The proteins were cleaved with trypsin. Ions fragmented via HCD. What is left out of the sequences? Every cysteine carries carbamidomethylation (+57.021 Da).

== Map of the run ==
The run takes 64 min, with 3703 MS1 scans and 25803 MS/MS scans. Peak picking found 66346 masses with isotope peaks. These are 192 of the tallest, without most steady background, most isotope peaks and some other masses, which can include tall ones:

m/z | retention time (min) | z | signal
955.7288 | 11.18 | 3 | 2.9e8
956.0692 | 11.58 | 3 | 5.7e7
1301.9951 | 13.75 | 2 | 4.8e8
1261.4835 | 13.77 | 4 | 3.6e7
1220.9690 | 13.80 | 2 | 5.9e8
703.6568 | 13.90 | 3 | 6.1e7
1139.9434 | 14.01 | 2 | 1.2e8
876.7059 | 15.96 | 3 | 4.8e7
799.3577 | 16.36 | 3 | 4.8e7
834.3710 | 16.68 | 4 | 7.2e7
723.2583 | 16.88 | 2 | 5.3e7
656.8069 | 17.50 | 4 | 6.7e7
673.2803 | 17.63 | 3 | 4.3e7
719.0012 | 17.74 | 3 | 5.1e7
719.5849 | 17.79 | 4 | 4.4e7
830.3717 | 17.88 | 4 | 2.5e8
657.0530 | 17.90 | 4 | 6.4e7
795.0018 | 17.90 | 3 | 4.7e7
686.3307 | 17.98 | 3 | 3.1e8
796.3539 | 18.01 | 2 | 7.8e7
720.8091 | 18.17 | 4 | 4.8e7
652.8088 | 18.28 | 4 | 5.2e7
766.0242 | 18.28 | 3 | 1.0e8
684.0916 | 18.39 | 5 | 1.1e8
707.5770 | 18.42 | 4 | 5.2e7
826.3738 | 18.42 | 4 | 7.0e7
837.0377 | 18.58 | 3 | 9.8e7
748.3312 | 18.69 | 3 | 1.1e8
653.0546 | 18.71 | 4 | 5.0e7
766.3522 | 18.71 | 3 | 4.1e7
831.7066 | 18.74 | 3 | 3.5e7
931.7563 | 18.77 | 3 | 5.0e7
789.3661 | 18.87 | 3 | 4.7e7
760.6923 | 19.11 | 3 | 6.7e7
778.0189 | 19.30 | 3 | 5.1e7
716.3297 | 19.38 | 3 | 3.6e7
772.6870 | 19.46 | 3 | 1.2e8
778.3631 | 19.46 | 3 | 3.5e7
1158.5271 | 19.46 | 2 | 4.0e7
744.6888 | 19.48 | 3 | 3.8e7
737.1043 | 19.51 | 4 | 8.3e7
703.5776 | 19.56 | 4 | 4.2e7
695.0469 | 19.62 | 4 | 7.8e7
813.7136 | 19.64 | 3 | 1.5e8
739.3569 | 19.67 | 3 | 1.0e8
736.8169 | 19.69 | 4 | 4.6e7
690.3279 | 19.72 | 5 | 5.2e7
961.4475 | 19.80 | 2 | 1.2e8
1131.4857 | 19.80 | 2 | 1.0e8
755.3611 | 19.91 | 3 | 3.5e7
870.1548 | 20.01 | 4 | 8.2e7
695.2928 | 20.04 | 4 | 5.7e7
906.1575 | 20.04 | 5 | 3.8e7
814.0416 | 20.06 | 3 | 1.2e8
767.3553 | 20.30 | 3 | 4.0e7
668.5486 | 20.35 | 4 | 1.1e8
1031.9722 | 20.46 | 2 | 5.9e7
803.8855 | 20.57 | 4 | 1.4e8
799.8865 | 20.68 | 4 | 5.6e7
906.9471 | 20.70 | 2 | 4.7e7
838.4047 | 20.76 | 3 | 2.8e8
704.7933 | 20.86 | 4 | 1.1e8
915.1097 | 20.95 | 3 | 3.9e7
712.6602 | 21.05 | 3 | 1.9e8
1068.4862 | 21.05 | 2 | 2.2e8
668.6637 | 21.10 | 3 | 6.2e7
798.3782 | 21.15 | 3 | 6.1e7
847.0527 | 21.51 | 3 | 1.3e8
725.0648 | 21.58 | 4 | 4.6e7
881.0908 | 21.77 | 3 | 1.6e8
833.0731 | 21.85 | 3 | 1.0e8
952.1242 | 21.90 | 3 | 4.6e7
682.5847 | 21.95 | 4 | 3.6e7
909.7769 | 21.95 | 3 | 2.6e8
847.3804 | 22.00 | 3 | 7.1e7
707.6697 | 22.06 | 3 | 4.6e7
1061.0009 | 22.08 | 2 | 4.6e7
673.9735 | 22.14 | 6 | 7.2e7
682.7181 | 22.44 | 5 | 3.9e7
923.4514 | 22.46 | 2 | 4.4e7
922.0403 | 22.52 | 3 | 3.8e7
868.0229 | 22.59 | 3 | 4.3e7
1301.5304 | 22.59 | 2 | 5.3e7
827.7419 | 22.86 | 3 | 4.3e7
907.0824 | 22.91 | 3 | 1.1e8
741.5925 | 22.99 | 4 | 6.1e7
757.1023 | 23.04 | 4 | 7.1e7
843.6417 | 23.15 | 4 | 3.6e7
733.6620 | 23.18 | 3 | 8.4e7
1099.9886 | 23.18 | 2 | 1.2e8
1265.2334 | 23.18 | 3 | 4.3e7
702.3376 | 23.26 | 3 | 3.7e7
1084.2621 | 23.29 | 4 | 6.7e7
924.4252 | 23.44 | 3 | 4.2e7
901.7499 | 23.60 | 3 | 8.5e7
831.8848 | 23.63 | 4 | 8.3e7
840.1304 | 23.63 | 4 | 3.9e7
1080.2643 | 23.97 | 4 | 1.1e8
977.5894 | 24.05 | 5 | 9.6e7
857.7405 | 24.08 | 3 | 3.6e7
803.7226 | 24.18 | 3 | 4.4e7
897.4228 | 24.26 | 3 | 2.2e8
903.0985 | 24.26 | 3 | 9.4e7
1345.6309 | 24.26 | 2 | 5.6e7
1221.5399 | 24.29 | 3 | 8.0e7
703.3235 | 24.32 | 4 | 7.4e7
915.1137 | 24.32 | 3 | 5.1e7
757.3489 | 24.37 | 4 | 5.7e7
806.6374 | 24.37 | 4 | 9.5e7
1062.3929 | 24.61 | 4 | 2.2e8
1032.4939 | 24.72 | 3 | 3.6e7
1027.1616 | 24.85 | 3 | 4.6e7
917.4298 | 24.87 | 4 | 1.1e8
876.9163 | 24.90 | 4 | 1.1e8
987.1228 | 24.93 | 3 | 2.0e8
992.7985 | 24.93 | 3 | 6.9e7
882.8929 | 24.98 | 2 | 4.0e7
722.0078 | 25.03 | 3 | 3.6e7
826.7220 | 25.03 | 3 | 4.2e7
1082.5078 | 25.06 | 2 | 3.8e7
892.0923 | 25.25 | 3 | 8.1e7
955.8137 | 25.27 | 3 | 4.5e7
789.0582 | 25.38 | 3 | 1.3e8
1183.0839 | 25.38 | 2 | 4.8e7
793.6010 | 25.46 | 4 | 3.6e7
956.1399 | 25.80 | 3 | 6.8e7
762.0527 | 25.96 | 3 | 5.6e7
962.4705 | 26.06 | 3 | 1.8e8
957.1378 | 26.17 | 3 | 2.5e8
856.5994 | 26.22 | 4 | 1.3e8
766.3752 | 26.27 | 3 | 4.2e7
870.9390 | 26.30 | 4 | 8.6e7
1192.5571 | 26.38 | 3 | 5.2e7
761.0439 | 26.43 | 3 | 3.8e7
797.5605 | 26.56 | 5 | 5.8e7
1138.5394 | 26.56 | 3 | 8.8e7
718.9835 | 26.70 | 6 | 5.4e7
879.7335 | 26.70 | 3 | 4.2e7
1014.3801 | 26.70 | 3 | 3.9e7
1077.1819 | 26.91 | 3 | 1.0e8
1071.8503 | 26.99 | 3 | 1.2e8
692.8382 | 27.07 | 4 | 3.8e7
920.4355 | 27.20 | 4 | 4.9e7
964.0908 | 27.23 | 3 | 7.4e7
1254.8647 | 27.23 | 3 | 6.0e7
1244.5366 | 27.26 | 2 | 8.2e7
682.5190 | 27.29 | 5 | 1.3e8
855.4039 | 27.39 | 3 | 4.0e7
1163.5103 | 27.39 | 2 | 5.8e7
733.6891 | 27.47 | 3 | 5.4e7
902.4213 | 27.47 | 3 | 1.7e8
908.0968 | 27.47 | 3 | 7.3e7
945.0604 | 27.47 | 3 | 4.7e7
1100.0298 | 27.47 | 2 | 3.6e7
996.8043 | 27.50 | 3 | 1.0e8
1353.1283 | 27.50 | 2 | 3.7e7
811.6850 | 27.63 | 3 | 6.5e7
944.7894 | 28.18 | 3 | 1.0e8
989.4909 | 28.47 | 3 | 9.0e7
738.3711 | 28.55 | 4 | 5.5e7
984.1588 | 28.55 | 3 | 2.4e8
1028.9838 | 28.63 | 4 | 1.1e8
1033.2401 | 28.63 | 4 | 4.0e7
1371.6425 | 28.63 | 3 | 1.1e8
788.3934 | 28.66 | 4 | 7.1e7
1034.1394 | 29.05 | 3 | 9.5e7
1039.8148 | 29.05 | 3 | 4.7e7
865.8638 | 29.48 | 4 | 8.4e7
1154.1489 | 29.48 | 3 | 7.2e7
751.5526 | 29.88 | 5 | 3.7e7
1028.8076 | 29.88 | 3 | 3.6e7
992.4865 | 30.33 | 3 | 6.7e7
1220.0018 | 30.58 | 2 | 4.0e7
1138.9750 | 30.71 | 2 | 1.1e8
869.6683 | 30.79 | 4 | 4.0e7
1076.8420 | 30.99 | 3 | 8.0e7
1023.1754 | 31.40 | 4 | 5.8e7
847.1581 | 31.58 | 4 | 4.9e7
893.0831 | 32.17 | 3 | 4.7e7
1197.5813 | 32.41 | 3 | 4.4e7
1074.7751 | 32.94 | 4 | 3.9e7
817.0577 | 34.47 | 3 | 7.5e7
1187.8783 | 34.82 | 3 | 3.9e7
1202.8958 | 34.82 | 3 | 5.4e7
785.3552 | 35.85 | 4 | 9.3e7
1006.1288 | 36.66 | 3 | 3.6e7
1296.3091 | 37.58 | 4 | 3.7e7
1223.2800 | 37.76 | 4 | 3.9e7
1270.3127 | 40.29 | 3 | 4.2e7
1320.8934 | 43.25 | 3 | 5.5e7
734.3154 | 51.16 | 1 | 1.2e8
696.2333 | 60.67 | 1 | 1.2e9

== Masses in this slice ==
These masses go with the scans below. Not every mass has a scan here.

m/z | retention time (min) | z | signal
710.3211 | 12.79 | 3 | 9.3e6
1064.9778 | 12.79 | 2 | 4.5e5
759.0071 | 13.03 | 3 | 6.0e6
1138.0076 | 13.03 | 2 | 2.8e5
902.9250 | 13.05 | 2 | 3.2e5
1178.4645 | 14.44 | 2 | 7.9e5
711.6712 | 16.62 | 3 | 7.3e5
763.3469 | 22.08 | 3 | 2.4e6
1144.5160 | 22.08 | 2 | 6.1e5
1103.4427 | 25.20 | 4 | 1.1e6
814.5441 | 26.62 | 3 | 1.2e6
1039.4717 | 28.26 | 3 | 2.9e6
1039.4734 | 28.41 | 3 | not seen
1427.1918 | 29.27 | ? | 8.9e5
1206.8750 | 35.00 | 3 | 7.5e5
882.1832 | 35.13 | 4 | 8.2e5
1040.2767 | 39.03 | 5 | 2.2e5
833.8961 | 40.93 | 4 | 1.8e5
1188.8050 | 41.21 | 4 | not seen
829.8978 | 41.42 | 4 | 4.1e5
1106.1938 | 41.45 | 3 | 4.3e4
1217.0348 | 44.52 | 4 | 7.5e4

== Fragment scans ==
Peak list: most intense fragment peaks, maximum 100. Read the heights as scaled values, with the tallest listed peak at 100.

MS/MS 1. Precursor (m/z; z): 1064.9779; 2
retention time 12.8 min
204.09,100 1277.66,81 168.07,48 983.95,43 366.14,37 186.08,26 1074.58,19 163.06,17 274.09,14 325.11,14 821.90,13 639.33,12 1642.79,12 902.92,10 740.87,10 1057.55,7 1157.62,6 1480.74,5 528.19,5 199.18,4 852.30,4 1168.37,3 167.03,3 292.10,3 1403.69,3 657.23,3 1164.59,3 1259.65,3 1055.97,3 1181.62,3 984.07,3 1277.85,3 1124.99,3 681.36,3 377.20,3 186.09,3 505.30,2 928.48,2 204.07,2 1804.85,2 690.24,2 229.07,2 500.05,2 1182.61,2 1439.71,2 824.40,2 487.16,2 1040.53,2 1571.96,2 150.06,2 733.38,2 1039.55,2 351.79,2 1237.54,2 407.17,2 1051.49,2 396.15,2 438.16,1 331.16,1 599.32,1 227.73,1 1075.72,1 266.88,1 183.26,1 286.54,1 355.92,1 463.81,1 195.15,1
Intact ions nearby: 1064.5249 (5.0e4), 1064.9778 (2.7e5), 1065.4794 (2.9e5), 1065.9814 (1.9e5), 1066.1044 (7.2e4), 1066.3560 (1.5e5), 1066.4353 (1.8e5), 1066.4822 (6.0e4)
Peak labels: 377.20 (y_3) | 505.30 (y_4) | 733.38 (y_6) | 928.48 (b_8) | 681.36 (b_6-NH3) | 199.18 (a_2) | 168.07 (oxonium HexNAc-2H2O) | 186.08 (oxonium HexNAc-H2O) | 204.09 (oxonium HexNAc) | 366.14 (oxonium HexHexNAc) | 528.19 (oxonium Hex2HexNAc) | 639.33 (Y1++) | 740.87 (Y2++) | 821.90 (Y3++) | 902.92 (Y4++) | 983.95 (Y5++) | 1074.58 (Y0) | 1277.66 (Y1) | 1480.74 (Y2) | 1642.79 (Y3) | 1804.85 (Y4)
Peptide call: LIDNNKTEK plus an N-glycan near 1054 Da; its composition is open, 90%

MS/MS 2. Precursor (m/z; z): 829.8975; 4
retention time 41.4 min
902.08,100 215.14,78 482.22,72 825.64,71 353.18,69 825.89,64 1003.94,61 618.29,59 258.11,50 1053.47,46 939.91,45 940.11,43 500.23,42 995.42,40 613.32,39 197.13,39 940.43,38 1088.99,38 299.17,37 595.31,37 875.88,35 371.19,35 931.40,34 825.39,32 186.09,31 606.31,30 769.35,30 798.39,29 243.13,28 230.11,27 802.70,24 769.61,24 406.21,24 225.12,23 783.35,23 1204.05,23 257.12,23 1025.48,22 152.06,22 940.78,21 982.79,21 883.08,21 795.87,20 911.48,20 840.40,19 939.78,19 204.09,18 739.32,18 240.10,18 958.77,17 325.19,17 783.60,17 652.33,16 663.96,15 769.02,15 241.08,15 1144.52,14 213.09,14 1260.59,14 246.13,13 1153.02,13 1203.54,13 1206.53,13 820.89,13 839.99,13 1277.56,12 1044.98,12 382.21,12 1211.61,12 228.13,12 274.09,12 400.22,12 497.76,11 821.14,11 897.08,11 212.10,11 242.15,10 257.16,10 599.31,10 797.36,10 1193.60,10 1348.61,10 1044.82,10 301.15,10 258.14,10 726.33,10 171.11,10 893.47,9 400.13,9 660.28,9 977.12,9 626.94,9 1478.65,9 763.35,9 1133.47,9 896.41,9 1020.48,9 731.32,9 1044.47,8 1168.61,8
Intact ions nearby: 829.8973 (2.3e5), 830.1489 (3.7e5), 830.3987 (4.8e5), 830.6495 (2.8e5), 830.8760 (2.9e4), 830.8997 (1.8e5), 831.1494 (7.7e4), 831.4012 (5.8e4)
Peak labels: 406.21 (y_3) | 618.29 (y_5) | 1206.53 (y_10) | 1277.56 (y_11) | 1348.61 (y_12) | 739.32 (y_13++) | 795.87 (y_14++) | 875.88 (y_15++) | 939.91 (y_16++) | 626.94 (y_16+++) | 1003.94 (y_17++) | 1053.47 (y_18++) | 1088.99 (y_19++) | 726.33 (y_19+++) | 1153.02 (y_20++) | 769.02 (y_20+++) | 1203.54 (y_21++) | 802.70 (y_21+++) | 840.40 (y_22+++) | 883.08 (y_23+++) | 902.08 (y_24+++) | 939.78 (y_25+++) | 982.79 (y_26+++) | 1025.48 (y_27+++) | 243.13 (b_2) | 371.19 (b_3) | 500.23 (b_4) | 613.32 (b_5) | 798.39 (b_7) | 911.48 (b_8) | 1211.61 (b_11) | 257.16 (y_2-H2O) | 258.14 (y_2-NH3) | 995.42 (y_8-NH3) | 931.40 (y_16-NH3++) | 1044.47 (y_18-H2O++) | 1144.52 (y_20-NH3++) | 225.12 (b_2-H2O) | 353.18 (b_3-H2O) | 482.22 (b_4-H2O) | 595.31 (b_5-H2O) | 652.33 (b_6-H2O) | 893.47 (b_8-H2O) | 1193.60 (b_11-H2O) | 215.14 (a_2) | 825.39 (precursor-H2O++++) | 825.64 (precursor-NH3++++) | 171.11 (int. LG) | 186.09 (int. GQ) | 212.10 (int. TQ-H2O) | 213.09 (int. PD) | 228.13 (int. VQ) | 230.11 (int. TQ) | 240.10 (int. QE-H2O) | 242.15 (int. IQ) | 257.12 (int. QQ) | 258.11 (int. QE) | 299.17 (int. LGQ) | 301.15 (int. TQA) | 400.22 (int. GQLT) | 769.35 (y_20+++ M+1) | 825.89 (precursor-NH3++++ M+1) | 940.11 (y_25+++ M+1) | 1204.05 (y_21++ M+1)
Peptide call: EIQELGQLTQAVQQCIEAAGHEHQPDMQK, 99%

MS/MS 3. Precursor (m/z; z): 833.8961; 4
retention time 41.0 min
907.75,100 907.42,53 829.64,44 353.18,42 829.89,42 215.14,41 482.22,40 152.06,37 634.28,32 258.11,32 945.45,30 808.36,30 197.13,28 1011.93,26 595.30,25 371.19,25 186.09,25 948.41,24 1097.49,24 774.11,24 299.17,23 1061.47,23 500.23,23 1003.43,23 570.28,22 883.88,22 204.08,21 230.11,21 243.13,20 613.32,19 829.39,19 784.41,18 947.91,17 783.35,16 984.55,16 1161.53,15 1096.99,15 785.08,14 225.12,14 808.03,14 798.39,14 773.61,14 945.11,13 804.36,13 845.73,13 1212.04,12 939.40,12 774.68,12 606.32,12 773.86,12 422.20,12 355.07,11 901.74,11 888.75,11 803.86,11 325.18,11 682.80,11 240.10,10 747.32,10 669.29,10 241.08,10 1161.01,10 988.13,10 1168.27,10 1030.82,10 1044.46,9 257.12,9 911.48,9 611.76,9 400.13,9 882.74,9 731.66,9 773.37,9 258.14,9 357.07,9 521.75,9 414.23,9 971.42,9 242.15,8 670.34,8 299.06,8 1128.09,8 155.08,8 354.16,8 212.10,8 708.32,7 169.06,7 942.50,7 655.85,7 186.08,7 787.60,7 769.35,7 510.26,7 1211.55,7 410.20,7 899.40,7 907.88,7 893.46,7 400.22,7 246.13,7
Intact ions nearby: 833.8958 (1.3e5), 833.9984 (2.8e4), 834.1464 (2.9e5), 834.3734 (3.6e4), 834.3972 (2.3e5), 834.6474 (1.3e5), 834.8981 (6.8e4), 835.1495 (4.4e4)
Compared with scan 2, this peptide measures about 15.99 Da heavier. Recurring here: scan 2's b_2, b_3, b_4, b_5, b_7 and b_8. Shifted by that mass, divided by the ion's charge: scan 2's y_3 to 422.20, y_5 to 634.28, y_13++ to 747.32, y_14++ to 803.86, y_15++ to 883.88.
Peak labels: 422.20 (y_3) | 634.28 (y_5) | 899.40 (y_7) | 611.76 (y_10++) | 682.80 (y_12++) | 747.32 (y_13++) | 803.86 (y_14++) | 883.88 (y_15++) | 947.91 (y_16++) | 1011.93 (y_17++) | 1061.47 (y_18++) | 1096.99 (y_19++) | 731.66 (y_19+++) | 1161.01 (y_20++) | 1211.55 (y_21++) | 808.03 (y_21+++) | 845.73 (y_22+++) | 907.42 (y_24+++) | 945.11 (y_25+++) | 988.13 (y_26+++) | 1030.82 (y_27+++) | 243.13 (b_2) | 371.19 (b_3) | 500.23 (b_4) | 613.32 (b_5) | 670.34 (b_6) | 798.39 (b_7) | 911.48 (b_8) | 258.14 (y_2-NH3) | 570.28 (y_5-CH4SO) | 939.40 (y_16-NH3++) | 1003.43 (y_17-NH3++) | 225.12 (b_2-H2O) | 353.18 (b_3-H2O) | 354.16 (b_3-NH3) | 482.22 (b_4-H2O) | 595.30 (b_5-H2O) | 893.46 (b_8-H2O) | 215.14 (a_2) | 829.39 (precursor-H2O++++) | 829.64 (precursor-NH3++++) | 186.09 (int. GQ) | 212.10 (int. TQ-H2O) | 230.11 (int. TQ) | 240.10 (int. QE-H2O) | 242.15 (int. IQ) | 257.12 (int. QQ) | 258.11 (int. QE) | 299.17 (int. LGQ) | 400.22 (int. GQLT) | 414.23 (int. LTQA) | 804.36 (y_14++ M+1) | 808.36 (y_21+++ M+1) | 829.89 (precursor-NH3++++ M+1) | 907.75 (y_24+++ M+1) | 945.45 (y_25+++ M+1) | 948.41 (y_16++ M+1) | 1097.49 (y_19++ M+1) | 1161.53 (y_20++ M+1) | 1212.04 (y_21++ M+1)
Peptide call: EIQELGQLTQAVQQCIEAAGHEHQPDM(+15.99)QK, 99%

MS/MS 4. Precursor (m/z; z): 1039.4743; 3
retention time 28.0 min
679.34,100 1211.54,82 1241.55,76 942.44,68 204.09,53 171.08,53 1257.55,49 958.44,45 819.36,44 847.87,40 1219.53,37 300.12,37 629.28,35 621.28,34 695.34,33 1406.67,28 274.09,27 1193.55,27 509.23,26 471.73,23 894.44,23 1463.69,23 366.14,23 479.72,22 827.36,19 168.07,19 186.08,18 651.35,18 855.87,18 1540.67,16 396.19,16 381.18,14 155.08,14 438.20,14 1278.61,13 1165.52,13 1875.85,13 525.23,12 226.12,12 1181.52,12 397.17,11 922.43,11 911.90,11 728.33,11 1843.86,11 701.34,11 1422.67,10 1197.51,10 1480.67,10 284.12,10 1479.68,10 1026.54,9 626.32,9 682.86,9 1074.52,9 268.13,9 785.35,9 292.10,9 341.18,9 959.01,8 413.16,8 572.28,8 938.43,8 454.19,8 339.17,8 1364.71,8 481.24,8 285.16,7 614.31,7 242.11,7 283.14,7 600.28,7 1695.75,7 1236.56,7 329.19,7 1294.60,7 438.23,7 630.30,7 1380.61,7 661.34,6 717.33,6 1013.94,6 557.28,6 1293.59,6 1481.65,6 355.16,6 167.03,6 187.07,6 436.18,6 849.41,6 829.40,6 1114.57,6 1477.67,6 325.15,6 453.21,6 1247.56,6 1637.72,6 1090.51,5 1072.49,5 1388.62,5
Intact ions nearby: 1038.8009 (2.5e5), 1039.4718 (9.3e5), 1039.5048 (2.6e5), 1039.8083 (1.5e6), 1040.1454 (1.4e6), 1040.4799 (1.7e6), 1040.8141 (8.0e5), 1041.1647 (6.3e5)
Peak labels: 329.19 (y_3) | 557.28 (y_5) | 614.31 (y_6) | 701.34 (y_7) | 829.40 (y_9) | 942.44 (y_10) | 471.73 (y_10++) | 1241.55 (y_13) | 621.28 (y_13++) | 1540.67 (y_16) | 1637.72 (y_17) | 819.36 (y_17++) | 847.87 (y_18++) | 911.90 (y_19++) | 1013.94 (y_21++) | 1219.53 (y_25++) | 1388.62 (y_29++) | 341.18 (b_4) | 438.23 (b_5) | 679.34 (b_8) | 849.41 (b_10) | 1090.51 (b_12) | 1294.60 (b_14) | 1422.67 (b_15) | 1479.68 (b_16) | 1875.85 (b_20) | 1072.49 (b_12-H2O) | 651.35 (a_8) | 242.11 (int. P(+15.99)GA) | 268.13 (int. P(+15.99)GP) | 283.14 (int. QGP) | 284.12 (int. P(+15.99)GP(+15.99)) | 300.12 (int. P(+15.99)GE) | 325.15 (int. GPP(+15.99)G) | 339.17 (int. PP(+15.99)GA) | 355.16 (int. P(+15.99)GAP(+15.99)) | 381.18 (int. P(+15.99)GPP(+15.99)) | 396.19 (int. QGPP(+15.99)) | 397.17 (int. PP(+15.99)GE) | 413.16 (int. P(+15.99)GEP(+15.99)) | 438.20 (int. P(+15.99)GPP(+15.99)G) | 509.23 (int. P(+15.99)GPP(+15.99)GA) | 525.23 (int. P(+15.99)GAP(+15.99)GP(+15.99))
Peptide call: GLP(+15.99)GPP(+15.99)GAP(+15.99)GP(+15.99)QGFQGPP(+15.99)GEP(+15.99)GEP(+15.99)GASGPMGPR, 40%

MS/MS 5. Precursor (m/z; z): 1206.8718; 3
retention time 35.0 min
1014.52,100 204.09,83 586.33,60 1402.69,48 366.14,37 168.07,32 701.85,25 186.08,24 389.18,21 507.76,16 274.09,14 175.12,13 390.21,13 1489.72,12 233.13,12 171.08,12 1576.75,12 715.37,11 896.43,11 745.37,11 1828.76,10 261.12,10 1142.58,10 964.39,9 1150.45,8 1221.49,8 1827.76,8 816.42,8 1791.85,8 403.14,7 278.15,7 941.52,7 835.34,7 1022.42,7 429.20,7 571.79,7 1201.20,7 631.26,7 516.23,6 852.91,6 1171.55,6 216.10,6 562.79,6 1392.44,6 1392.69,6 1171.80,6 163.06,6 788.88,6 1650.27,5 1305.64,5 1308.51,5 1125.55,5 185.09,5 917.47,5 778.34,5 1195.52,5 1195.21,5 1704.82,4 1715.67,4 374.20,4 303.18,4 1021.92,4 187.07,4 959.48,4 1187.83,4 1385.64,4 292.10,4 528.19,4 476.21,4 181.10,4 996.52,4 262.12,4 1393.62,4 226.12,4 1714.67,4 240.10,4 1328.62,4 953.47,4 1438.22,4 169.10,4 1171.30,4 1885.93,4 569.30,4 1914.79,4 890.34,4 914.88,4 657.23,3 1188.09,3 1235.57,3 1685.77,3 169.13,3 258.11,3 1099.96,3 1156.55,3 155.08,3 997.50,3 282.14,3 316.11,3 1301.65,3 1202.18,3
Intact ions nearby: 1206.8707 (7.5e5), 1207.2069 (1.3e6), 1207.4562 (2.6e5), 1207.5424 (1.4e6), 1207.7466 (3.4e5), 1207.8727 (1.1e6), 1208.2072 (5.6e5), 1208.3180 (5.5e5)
Peak labels: 175.12 (y_1) | 303.18 (y_2) | 390.21 (y_3) | 586.33 (y_5) | 715.37 (y_6) | 816.42 (y_7) | 917.47 (y_8) | 1014.52 (y_9) | 507.76 (y_9++) | 1142.58 (y_10) | 571.79 (y_10++) | 1305.64 (y_11) | 1402.69 (y_12) | 701.85 (y_12++) | 1489.72 (y_13) | 745.37 (y_13++) | 1576.75 (y_14) | 788.88 (y_14++) | 1704.82 (y_16) | 852.91 (y_16++) | 1791.85 (y_17) | 896.43 (y_17++) | 403.14 (b_4) | 516.23 (b_5) | 631.26 (b_6) | 835.34 (b_8) | 964.39 (b_9) | 1150.45 (b_11) | 1221.49 (b_12) | 1308.51 (b_13) | 1714.67 (b_17) | 1827.76 (b_18) | 1914.79 (b_19) | 569.30 (y_5-NH3) | 1125.55 (y_10-NH3) | 562.79 (y_10-H2O++) | 185.09 (int. SP) | 187.07 (int. GE) | 216.10 (int. SQ) | 226.12 (int. QP) | 233.13 (int. PY-CO) | 240.10 (int. GEA-H2O) | 258.11 (int. GEA) | 261.12 (int. PY) | 316.11 (int. GEE) | 389.18 (int. PYQ) | 429.20 (int. GEEL) | 476.21 (int. SPYQ) | 1715.67 (b_17 M+1) | 1828.76 (b_18 M+1)
Peptide call: SGEELDGFEGEASSTSMISGASSPYQPTTEPVSQR, 99%

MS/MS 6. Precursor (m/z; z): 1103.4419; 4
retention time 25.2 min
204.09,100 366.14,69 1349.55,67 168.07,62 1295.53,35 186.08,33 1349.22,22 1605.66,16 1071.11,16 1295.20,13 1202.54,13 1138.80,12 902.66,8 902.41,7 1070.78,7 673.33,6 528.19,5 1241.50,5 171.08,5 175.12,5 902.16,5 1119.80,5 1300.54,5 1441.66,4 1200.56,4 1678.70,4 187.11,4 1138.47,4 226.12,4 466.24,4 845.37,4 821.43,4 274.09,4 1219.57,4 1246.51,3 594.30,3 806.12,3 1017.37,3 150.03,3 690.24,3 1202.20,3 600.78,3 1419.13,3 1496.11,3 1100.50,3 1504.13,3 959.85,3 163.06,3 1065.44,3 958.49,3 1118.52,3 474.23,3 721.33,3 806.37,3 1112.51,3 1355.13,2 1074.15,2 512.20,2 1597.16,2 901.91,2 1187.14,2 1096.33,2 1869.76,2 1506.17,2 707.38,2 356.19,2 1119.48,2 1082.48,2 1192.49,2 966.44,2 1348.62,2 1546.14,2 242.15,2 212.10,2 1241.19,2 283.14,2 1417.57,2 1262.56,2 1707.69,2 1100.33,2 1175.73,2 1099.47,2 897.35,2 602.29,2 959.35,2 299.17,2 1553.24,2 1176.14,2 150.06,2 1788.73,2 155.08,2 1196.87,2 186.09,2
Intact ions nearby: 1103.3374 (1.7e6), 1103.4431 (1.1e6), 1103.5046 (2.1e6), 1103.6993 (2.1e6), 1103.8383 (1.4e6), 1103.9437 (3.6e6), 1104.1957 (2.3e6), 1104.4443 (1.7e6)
Peak labels: 175.12 (y_1) | 466.24 (y_4) | 594.30 (y_5) | 707.38 (y_6) | 821.43 (y_7) | 958.49 (y_8) | 1118.52 (y_9) | 1219.57 (y_10) | 1348.62 (y_11) | 690.24 (b_6) | 1100.50 (y_9-H2O) | 1202.54 (y_10-NH3) | 1065.44 (y_18-H2O++) | 187.11 (a_2) | 168.07 (oxonium HexNAc-2H2O) | 186.08 (oxonium HexNAc-H2O) | 204.09 (oxonium HexNAc) | 366.14 (oxonium HexHexNAc) | 512.20 (oxonium HexHexNAcFuc) | 528.19 (oxonium Hex2HexNAc) | 1070.78 (Y1+++) | 1119.48 (Y1+Fuc+++) | 1138.47 (Y2+++) | 1187.14 (Y2+Fuc+++) | 1192.49 (Y3+++) | 1246.51 (Y4+++) | 1300.54 (Y5+++) | 1504.13 (Y0++) | 1605.66 (Y1++) | 1678.70 (Y1+Fuc++) | 186.09 (int. QG) | 242.15 (int. IQ) | 299.17 (int. IQG) | 356.19 (int. NIQ) | 1071.11 (Y1+++ M+1) | 1138.80 (Y2+++ M+1)
Peptide call: DVDECALGTHN(+1403.51)CSEAETCHNIQGSFR, 90%

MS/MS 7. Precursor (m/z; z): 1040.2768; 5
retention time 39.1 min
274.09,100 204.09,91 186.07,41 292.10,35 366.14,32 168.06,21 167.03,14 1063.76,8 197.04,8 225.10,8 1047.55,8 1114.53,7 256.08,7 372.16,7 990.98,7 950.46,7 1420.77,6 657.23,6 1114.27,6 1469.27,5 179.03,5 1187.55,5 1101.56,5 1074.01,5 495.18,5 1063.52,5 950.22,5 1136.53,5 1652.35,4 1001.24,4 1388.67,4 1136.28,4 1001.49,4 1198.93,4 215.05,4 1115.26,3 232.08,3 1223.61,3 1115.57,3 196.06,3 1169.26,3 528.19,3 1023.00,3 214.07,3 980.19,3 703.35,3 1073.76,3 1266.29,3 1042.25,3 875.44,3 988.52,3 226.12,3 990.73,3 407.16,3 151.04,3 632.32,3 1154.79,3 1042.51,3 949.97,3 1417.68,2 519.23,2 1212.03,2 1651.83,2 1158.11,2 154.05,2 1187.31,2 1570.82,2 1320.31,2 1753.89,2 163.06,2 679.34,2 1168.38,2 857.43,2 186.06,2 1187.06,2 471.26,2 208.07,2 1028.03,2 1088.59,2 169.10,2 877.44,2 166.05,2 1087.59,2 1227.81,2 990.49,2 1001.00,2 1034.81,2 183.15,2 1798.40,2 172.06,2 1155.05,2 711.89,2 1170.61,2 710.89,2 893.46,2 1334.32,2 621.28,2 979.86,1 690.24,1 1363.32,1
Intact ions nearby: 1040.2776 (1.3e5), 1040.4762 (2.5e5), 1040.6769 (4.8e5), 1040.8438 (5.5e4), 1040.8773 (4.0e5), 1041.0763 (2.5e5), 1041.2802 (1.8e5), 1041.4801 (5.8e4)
Peak labels: nothing assigned
Peptide call: not identified

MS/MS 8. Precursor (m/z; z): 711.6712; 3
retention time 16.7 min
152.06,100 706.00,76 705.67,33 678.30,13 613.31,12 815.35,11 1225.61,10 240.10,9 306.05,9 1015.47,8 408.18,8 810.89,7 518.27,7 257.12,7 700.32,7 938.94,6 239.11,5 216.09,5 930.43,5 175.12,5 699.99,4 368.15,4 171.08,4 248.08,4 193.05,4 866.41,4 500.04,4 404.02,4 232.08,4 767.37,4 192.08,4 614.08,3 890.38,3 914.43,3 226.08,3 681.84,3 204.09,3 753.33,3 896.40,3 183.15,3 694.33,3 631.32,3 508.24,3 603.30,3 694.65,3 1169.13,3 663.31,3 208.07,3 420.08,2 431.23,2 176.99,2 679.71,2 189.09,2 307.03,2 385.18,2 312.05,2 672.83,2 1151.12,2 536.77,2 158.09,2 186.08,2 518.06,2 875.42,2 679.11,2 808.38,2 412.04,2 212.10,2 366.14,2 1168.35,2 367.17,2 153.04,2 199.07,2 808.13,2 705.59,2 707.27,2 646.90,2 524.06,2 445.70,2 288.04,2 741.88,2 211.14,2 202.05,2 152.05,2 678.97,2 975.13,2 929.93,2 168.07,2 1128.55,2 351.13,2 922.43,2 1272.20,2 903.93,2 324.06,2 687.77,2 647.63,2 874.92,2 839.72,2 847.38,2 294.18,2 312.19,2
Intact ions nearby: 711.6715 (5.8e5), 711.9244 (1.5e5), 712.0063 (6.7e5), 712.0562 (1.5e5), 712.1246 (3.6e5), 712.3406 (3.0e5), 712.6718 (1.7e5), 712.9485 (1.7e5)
Peak labels: 175.12 (y_1) | 431.23 (y_5) | 518.27 (y_6) | 678.30 (y_7) | 815.35 (y_8) | 408.18 (y_8++) | 914.43 (y_9) | 1015.47 (y_10) | 508.24 (y_10++) | 1128.55 (y_11) | 1225.61 (y_12) | 613.31 (y_12++) | 681.84 (y_13++) | 767.37 (y_15++) | 810.89 (y_16++) | 874.92 (y_17++) | 938.94 (y_18++) | 257.12 (b_2) | 385.18 (b_3) | 808.38 (b_14++) | 158.09 (y_1-NH3) | 672.83 (y_13-H2O++) | 866.41 (y_17-NH3++) | 929.93 (y_18-H2O++) | 930.43 (y_18-NH3++) | 239.11 (b_2-H2O) | 240.10 (b_2-NH3) | 367.17 (b_3-H2O) | 368.15 (b_3-NH3) | 753.33 (b_7-H2O) | 890.38 (b_8-H2O) | 445.70 (b_8-H2O++) | 705.67 (precursor-H2O+++) | 706.00 (precursor-NH3+++) | 183.15 (int. PI-CO) | 211.14 (int. PI) | 294.18 (int. PIT-H2O) | 312.19 (int. PIT) | 875.42 (y_17++ M+1)
Peptide call: QQQQSGNHPITVHCSAGAGR, 99%

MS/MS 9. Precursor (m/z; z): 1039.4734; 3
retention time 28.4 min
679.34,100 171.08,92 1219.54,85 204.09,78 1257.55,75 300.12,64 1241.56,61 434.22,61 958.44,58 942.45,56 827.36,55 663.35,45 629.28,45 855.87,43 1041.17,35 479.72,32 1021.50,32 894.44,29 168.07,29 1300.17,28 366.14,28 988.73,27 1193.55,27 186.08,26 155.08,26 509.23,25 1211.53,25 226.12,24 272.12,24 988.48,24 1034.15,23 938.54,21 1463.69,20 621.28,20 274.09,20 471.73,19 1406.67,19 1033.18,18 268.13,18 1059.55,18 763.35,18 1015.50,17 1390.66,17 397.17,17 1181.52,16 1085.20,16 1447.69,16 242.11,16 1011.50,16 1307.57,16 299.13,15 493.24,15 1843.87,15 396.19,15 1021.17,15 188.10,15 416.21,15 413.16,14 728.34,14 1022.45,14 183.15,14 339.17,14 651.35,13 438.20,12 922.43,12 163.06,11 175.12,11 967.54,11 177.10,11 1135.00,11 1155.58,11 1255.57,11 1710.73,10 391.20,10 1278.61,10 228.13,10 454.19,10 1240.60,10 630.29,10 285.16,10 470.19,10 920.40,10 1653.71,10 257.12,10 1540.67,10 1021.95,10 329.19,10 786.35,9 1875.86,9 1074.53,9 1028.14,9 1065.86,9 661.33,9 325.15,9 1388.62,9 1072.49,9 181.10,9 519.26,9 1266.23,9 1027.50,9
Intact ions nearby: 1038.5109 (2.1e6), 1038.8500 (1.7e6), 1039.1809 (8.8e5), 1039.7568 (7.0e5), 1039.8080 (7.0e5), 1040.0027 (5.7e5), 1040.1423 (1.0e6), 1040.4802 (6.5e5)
Peak labels: 175.12 (y_1) | 329.19 (y_3) | 942.45 (y_10) | 471.73 (y_10++) | 1241.56 (y_13) | 621.28 (y_13++) | 1540.67 (y_16) | 1653.71 (y_17) | 827.36 (y_17++) | 1710.73 (y_18) | 855.87 (y_18++) | 1021.95 (y_21++) | 1219.54 (y_25++) | 1388.62 (y_29++) | 679.34 (b_8) | 1074.53 (b_12) | 1278.61 (b_14) | 1406.67 (b_15) | 1463.69 (b_16) | 1875.86 (b_20) | 661.33 (b_8-H2O) | 651.35 (a_8) | 226.12 (int. PGA) | 242.11 (int. P(+15.99)GA) | 268.13 (int. P(+15.99)GP) | 299.13 (int. QGP(+15.99)) | 300.12 (int. P(+15.99)GE) | 325.15 (int. GPP(+15.99)G) | 339.17 (int. PP(+15.99)GA) | 396.19 (int. P(+15.99)GPQ) | 397.17 (int. P(+15.99)GEP) | 413.16 (int. P(+15.99)P(+15.99)GE) | 438.20 (int. P(+15.99)GPP(+15.99)G) | 454.19 (int. P(+15.99)GEPG) | 470.19 (int. P(+15.99)GEP(+15.99)G) | 509.23 (int. P(+15.99)GPP(+15.99)GA) | 1022.45 (y_21++ M+1)
Peptide call: GLP(+15.99)GPP(+15.99)GAP(+15.99)GPQGFQGP(+15.99)P(+15.99)GEP(+15.99)GEPGASGPM(+15.99)GPR, 10%; alternatively GLP(+15.99)GPP(+15.99)GAP(+15.99)GPQGFQGP(+15.99)P(+15.99)GEP(+15.99)GEP(+15.99)GASGPMGPR, 5%; alternatively GLP(+15.99)GPP(+15.99)GAP(+15.99)GPQGFQGP(+15.99)P(+15.99)GEPGEP(+15.99)GASGPM(+15.99)GPR, 5%; alternatively GLP(+15.99)GPP(+15.99)GAP(+15.99)GPQGFQGPP(+15.99)GEP(+15.99)GEP(+15.99)GASGPM(+15.99)GPR, 5%
Localization is not certain.

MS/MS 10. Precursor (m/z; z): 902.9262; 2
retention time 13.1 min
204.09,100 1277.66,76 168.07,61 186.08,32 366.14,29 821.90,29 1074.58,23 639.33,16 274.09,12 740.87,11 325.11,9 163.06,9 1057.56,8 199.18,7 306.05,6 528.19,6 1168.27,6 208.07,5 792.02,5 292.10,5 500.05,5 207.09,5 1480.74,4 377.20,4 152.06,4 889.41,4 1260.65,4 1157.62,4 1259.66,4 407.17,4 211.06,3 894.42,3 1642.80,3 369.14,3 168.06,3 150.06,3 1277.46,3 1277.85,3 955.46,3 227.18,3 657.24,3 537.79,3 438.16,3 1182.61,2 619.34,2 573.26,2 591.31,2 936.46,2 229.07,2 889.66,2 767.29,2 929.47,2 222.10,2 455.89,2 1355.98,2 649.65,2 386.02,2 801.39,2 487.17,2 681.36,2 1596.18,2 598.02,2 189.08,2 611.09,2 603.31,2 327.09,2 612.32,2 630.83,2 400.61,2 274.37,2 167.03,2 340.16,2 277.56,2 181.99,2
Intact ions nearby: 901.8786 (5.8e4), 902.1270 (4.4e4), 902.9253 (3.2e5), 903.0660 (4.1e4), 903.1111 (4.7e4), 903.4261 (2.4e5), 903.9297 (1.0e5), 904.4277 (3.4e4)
Peak labels: 377.20 (y_3) | 619.34 (y_5) | 227.18 (b_2) | 681.36 (b_6-NH3) | 199.18 (a_2) | 168.07 (oxonium HexNAc-2H2O) | 186.08 (oxonium HexNAc-H2O) | 204.09 (oxonium HexNAc) | 366.14 (oxonium HexHexNAc) | 528.19 (oxonium Hex2HexNAc) | 537.79 (Y0++) | 639.33 (Y1++) | 740.87 (Y2++) | 821.90 (Y3++) | 1074.58 (Y0) | 1277.66 (Y1) | 1480.74 (Y2) | 1642.80 (Y3)
Peptide call: LIDNNKTEK, glycosylated (about 730 Da of glycan, composition uncertain), 90%

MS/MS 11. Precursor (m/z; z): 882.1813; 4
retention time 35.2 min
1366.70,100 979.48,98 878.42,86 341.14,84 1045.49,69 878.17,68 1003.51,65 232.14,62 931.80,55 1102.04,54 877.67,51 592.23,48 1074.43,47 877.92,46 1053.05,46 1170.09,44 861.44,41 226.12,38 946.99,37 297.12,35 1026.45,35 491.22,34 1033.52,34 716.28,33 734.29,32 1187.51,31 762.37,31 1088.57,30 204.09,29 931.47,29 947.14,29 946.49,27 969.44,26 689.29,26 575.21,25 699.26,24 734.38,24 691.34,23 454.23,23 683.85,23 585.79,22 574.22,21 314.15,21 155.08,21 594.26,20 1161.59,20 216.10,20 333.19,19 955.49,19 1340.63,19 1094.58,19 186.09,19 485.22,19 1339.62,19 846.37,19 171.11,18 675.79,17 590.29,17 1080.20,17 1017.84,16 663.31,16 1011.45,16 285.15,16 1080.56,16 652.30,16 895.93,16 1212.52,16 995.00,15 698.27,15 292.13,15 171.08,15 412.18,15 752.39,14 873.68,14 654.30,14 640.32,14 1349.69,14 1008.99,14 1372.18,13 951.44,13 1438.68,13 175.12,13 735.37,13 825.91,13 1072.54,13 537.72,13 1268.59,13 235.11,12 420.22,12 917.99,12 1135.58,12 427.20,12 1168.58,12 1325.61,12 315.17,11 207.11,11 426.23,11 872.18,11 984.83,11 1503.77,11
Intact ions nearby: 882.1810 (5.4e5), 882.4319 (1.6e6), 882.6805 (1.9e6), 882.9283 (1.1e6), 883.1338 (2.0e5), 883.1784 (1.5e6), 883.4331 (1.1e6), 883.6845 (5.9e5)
Peak labels: 175.12 (y_1) | 232.14 (y_2) | 491.22 (y_5) | 590.29 (y_6) | 691.34 (y_7) | 762.37 (y_8) | 1033.52 (y_11) | 585.79 (y_12++) | 1366.70 (y_14) | 683.85 (y_14++) | 1503.77 (y_15) | 752.39 (y_15++) | 825.91 (y_16++) | 861.44 (y_17++) | 917.99 (y_18++) | 946.49 (y_19++) | 1003.51 (y_20++) | 1053.05 (y_21++) | 1088.57 (y_22++) | 1170.09 (y_23++) | 931.47 (y_27+++) | 1017.84 (y_30+++) | 734.29 (b_8) | 1074.43 (b_11) | 1187.51 (b_12) | 979.48 (b_29+++) | 1349.69 (y_14-NH3) | 995.00 (y_20-NH3++) | 1161.59 (y_23-NH3++) | 716.28 (b_8-H2O) | 877.67 (precursor-H2O++++) | 877.92 (precursor-NH3++++) | 171.11 (int. AV) | 207.11 (int. YA-CO) | 216.10 (int. TN) | 226.12 (int. PQ) | 235.11 (int. YA) | 285.15 (int. AVN) | 341.14 (int. PQD) | 412.18 (int. APQD) | 454.23 (int. PQDI) | 878.17 (precursor-NH3++++ M+1) | 878.42 (precursor-NH3++++ M+2) | 931.80 (y_27+++ M+1) | 946.99 (y_19++ M+1)
Peptide call: SN(+0.98)GTNTSAPQDIYAVNGIAFHPVHGTLATVGSDGR, 90%; alternatively SNGTN(+0.98)TSAPQDIYAVNGIAFHPVHGTLATVGSDGR, 10%
Localization is not certain.

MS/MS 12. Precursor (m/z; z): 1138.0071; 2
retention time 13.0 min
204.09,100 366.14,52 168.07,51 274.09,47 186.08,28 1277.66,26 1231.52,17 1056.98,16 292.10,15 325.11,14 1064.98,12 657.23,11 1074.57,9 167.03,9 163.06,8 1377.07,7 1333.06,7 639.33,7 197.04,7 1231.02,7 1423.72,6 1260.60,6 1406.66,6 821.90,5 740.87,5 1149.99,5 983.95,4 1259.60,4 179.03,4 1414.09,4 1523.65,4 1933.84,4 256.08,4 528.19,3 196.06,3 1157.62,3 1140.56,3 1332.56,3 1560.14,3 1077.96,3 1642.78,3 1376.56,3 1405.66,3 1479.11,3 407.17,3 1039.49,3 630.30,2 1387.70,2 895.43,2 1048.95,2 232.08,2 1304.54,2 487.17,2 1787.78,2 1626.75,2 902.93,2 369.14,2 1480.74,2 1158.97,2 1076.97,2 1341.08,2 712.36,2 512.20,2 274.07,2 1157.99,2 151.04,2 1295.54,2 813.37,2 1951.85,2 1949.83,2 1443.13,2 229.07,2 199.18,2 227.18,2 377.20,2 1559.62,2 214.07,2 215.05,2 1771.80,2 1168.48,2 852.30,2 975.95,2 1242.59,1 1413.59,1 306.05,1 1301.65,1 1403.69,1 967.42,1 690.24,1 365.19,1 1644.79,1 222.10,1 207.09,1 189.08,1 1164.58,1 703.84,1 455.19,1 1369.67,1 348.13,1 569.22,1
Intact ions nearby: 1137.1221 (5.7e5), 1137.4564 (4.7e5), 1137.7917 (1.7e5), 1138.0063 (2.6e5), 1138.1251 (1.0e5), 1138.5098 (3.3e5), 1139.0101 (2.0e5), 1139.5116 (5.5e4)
Peak labels: 377.20 (y_3) | 227.18 (b_2) | 199.18 (a_2) | 168.07 (oxonium HexNAc-2H2O) | 186.08 (oxonium HexNAc-H2O) | 204.09 (oxonium HexNAc) | 366.14 (oxonium HexHexNAc) | 512.20 (oxonium HexHexNAcFuc) | 528.19 (oxonium Hex2HexNAc) | 639.33 (Y1++) | 712.36 (Y1+Fuc++) | 740.87 (Y2++) | 821.90 (Y3++) | 902.93 (Y4++) | 983.95 (Y5++) | 1074.57 (Y0) | 1277.66 (Y1) | 1423.72 (Y1+Fuc) | 1480.74 (Y2) | 1642.78 (Y3)
Peptide call: LIDNNKTEK, glycosylated (about 1200 Da of glycan, composition uncertain), 90%

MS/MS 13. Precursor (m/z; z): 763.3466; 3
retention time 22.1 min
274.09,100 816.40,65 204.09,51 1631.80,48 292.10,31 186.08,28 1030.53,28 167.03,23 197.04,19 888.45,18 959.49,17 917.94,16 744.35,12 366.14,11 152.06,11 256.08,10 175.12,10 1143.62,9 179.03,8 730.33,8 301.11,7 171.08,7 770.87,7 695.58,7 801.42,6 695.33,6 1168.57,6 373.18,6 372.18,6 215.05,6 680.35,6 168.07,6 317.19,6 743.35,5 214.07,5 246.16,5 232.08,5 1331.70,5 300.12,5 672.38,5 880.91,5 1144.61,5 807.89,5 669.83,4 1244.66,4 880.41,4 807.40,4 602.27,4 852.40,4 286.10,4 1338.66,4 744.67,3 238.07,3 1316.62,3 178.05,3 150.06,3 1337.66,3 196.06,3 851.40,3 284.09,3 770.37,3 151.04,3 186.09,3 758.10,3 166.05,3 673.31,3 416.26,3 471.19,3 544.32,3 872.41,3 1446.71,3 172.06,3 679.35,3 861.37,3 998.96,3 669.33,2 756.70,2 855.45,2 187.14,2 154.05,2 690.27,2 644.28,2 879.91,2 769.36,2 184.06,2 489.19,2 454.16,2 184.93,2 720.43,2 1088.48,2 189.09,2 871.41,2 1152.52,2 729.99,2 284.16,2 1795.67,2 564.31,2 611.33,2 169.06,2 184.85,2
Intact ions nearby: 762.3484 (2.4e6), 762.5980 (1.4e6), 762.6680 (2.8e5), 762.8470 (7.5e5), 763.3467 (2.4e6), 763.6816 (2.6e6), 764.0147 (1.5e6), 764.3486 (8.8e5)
Peak labels: 175.12 (y_1) | 246.16 (y_2) | 317.19 (y_3) | 416.26 (y_4) | 544.32 (y_5) | 672.38 (y_6) | 801.42 (y_7) | 888.45 (y_8) | 959.49 (y_9) | 1030.53 (y_10) | 1143.62 (y_11) | 1244.66 (y_12) | 1331.70 (y_13) | 1446.71 (y_14) | 186.09 (b_2) | 301.11 (b_3) | 489.19 (b_5) | 602.27 (b_6) | 673.31 (b_7) | 744.35 (b_8) | 1088.48 (b_11) | 169.06 (b_2-NH3) | 284.09 (b_3-NH3) | 471.19 (b_5-H2O) | 168.07 (oxonium HexNAc-2H2O) | 186.08 (oxonium HexNAc-H2O) | 204.09 (oxonium HexNAc) | 274.09 (oxonium NeuAc-H2O) | 292.10 (oxonium NeuAc) | 366.14 (oxonium HexHexNAc) | 816.40 (Y0++) | 917.94 (Y1++) | 1631.80 (Y0) | 171.08 (int. ST-H2O) | 189.09 (int. ST)
Peptide call: GQDSTIAASEQQVAAR with O-linked sugar of composition HexNAc1Hex1NeuAc1 (+656.228 Da); the site is not settled, 90%

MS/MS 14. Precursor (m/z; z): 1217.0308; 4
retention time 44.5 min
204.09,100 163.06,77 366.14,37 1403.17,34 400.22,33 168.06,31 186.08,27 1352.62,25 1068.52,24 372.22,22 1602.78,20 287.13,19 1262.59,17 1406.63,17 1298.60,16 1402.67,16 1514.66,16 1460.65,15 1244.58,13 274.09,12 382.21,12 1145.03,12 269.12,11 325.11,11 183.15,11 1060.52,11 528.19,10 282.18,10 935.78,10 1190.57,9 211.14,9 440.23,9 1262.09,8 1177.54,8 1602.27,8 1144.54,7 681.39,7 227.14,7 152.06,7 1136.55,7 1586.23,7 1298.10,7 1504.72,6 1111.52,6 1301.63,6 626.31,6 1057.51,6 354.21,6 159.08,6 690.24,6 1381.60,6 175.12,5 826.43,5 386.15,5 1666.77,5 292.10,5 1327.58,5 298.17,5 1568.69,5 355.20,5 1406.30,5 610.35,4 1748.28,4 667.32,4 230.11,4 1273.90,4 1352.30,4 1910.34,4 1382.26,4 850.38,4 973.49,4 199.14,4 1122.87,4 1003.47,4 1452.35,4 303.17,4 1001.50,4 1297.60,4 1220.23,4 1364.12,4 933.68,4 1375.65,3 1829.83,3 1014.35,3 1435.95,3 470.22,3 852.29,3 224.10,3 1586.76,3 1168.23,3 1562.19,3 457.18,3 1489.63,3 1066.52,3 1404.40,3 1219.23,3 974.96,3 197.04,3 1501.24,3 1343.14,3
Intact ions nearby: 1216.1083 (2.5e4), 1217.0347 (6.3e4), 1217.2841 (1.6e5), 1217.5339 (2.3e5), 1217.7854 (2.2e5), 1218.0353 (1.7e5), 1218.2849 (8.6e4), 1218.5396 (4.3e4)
Peak labels: nothing assigned
Peptide call: none found

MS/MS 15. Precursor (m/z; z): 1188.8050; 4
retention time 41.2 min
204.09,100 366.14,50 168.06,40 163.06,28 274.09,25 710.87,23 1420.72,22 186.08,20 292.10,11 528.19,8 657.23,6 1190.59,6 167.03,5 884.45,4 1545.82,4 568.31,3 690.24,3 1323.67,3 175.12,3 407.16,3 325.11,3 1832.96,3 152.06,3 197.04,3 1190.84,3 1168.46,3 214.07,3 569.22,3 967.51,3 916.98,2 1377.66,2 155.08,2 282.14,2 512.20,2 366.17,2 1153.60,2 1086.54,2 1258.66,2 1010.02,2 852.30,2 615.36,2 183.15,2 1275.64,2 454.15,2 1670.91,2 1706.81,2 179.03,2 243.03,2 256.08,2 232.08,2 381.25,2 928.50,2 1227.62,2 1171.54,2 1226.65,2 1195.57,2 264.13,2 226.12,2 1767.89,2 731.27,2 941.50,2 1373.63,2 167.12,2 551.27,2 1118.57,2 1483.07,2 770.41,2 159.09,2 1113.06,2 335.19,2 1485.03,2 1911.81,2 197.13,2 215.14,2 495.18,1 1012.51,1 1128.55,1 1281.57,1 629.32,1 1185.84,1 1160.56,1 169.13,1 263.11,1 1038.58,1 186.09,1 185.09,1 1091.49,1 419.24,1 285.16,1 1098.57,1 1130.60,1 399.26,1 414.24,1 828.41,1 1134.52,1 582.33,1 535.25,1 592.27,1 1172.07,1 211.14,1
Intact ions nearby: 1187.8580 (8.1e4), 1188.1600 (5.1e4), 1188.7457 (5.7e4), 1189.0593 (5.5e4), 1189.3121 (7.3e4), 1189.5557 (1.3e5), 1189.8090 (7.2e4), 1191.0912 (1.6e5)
Peak labels: 335.19 (y_3) | 551.27 (y_5) | 1323.67 (y_12) | 1420.72 (y_13) | 710.87 (y_13++) | 1832.96 (y_17) | 916.98 (y_17++) | 967.51 (y_18++) | 215.14 (b_2) | 399.26 (b_4) | 197.13 (b_2-H2O) | 381.25 (b_4-H2O) | 1038.58 (b_10-NH3) | 168.06 (oxonium HexNAc-2H2O) | 186.08 (oxonium HexNAc-H2O) | 204.09 (oxonium HexNAc) | 366.14 (oxonium HexHexNAc) | 528.19 (oxonium Hex2HexNAc) | 1098.57 (Y2+++) | 1545.82 (Y1++) | 155.08 (int. PG) | 183.15 (int. LP-CO) | 211.14 (int. LP)
Peptide call: ITIAINNTLTPTTLPPGTIQYLTDTSK with an N-glycan of about 1865 Da, composition not settled, 90%

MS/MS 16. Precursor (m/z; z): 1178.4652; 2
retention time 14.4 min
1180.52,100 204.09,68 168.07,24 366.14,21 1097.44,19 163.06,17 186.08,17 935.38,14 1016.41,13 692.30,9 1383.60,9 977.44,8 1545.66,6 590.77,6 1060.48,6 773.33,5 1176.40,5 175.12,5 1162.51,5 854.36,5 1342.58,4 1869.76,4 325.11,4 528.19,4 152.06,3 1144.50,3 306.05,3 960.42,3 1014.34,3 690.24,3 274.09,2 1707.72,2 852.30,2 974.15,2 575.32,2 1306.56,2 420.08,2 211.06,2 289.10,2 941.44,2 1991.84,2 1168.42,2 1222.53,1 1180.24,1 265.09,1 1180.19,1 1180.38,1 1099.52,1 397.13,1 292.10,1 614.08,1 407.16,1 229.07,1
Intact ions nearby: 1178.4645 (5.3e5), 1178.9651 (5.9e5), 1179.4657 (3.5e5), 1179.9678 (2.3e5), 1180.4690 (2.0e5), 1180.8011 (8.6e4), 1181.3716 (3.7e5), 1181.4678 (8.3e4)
Peak labels: 175.12 (y_1) | 575.32 (y_5) | 289.10 (b_3) | 168.07 (oxonium HexNAc-2H2O) | 186.08 (oxonium HexNAc-H2O) | 204.09 (oxonium HexNAc) | 366.14 (oxonium HexHexNAc) | 528.19 (oxonium Hex2HexNAc) | 590.77 (Y1++) | 692.30 (Y2++) | 773.33 (Y3++) | 854.36 (Y4++) | 935.38 (Y5++) | 977.44 (Y0) | 1180.52 (Y1) | 1383.60 (Y2) | 1545.66 (Y3) | 1707.72 (Y4) | 1869.76 (Y5)
Peptide call: CGANGTIER, glycosylated (about 1378 Da of glycan, composition uncertain), 90%

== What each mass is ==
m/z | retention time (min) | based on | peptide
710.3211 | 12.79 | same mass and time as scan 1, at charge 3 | LIDNNKTEK carrying about 1054 Da of N-glycan of unsettled composition
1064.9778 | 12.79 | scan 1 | LIDNNKTEK with an N-glycan of about 1054 Da, composition not settled
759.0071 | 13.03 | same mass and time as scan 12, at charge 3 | LIDNNKTEK with an N-glycan of about 1200 Da, composition not settled
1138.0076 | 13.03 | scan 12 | LIDNNKTEK, glycosylated (about 1200 Da of glycan, composition uncertain)
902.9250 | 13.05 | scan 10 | LIDNNKTEK with an N-glycan of about 730 Da, composition not settled
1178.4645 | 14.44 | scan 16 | CGANGTIER, glycosylated (about 1378 Da of glycan, composition uncertain)
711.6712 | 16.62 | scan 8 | QQQQSGNHPITVHCSAGAGR
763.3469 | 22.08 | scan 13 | GQDSTIAASEQQVAAR, carrying O-linked sugar of composition HexNAc1Hex1NeuAc1 (+656.228 Da) at an undetermined site
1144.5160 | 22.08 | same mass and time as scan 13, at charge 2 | GQDSTIAASEQQVAAR, carrying O-linked sugar of composition HexNAc1Hex1NeuAc1 (+656.228 Da) at an undetermined site
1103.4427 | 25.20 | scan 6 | DVDECALGTHN(+1403.51)CSEAETCHNIQGSFR
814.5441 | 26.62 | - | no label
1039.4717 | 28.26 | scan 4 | GLP(+15.99)GPP(+15.99)GAP(+15.99)GP(+15.99)QGFQGPP(+15.99)GEP(+15.99)GEP(+15.99)GASGPMGPR (only a guess)
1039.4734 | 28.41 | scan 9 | GLP(+15.99)GPP(+15.99)GAP(+15.99)GPQGFQGP(+15.99)P(+15.99)GEP(+15.99)GEPGASGPM(+15.99)GPR (only a guess)
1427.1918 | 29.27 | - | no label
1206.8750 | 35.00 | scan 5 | SGEELDGFEGEASSTSMISGASSPYQPTTEPVSQR
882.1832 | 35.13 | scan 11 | SN(+0.98)GTNTSAPQDIYAVNGIAFHPVHGTLATVGSDGR (site uncertain)
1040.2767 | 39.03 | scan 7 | no label
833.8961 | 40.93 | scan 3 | EIQELGQLTQAVQQCIEAAGHEHQPDM(+15.99)QK
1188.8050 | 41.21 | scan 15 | ITIAINNTLTPTTLPPGTIQYLTDTSK with an N-glycan of about 1865 Da, composition not settled
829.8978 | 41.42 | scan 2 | EIQELGQLTQAVQQCIEAAGHEHQPDMQK
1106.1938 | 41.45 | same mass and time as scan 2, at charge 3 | EIQELGQLTQAVQQCIEAAGHEHQPDMQK
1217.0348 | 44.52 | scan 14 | no label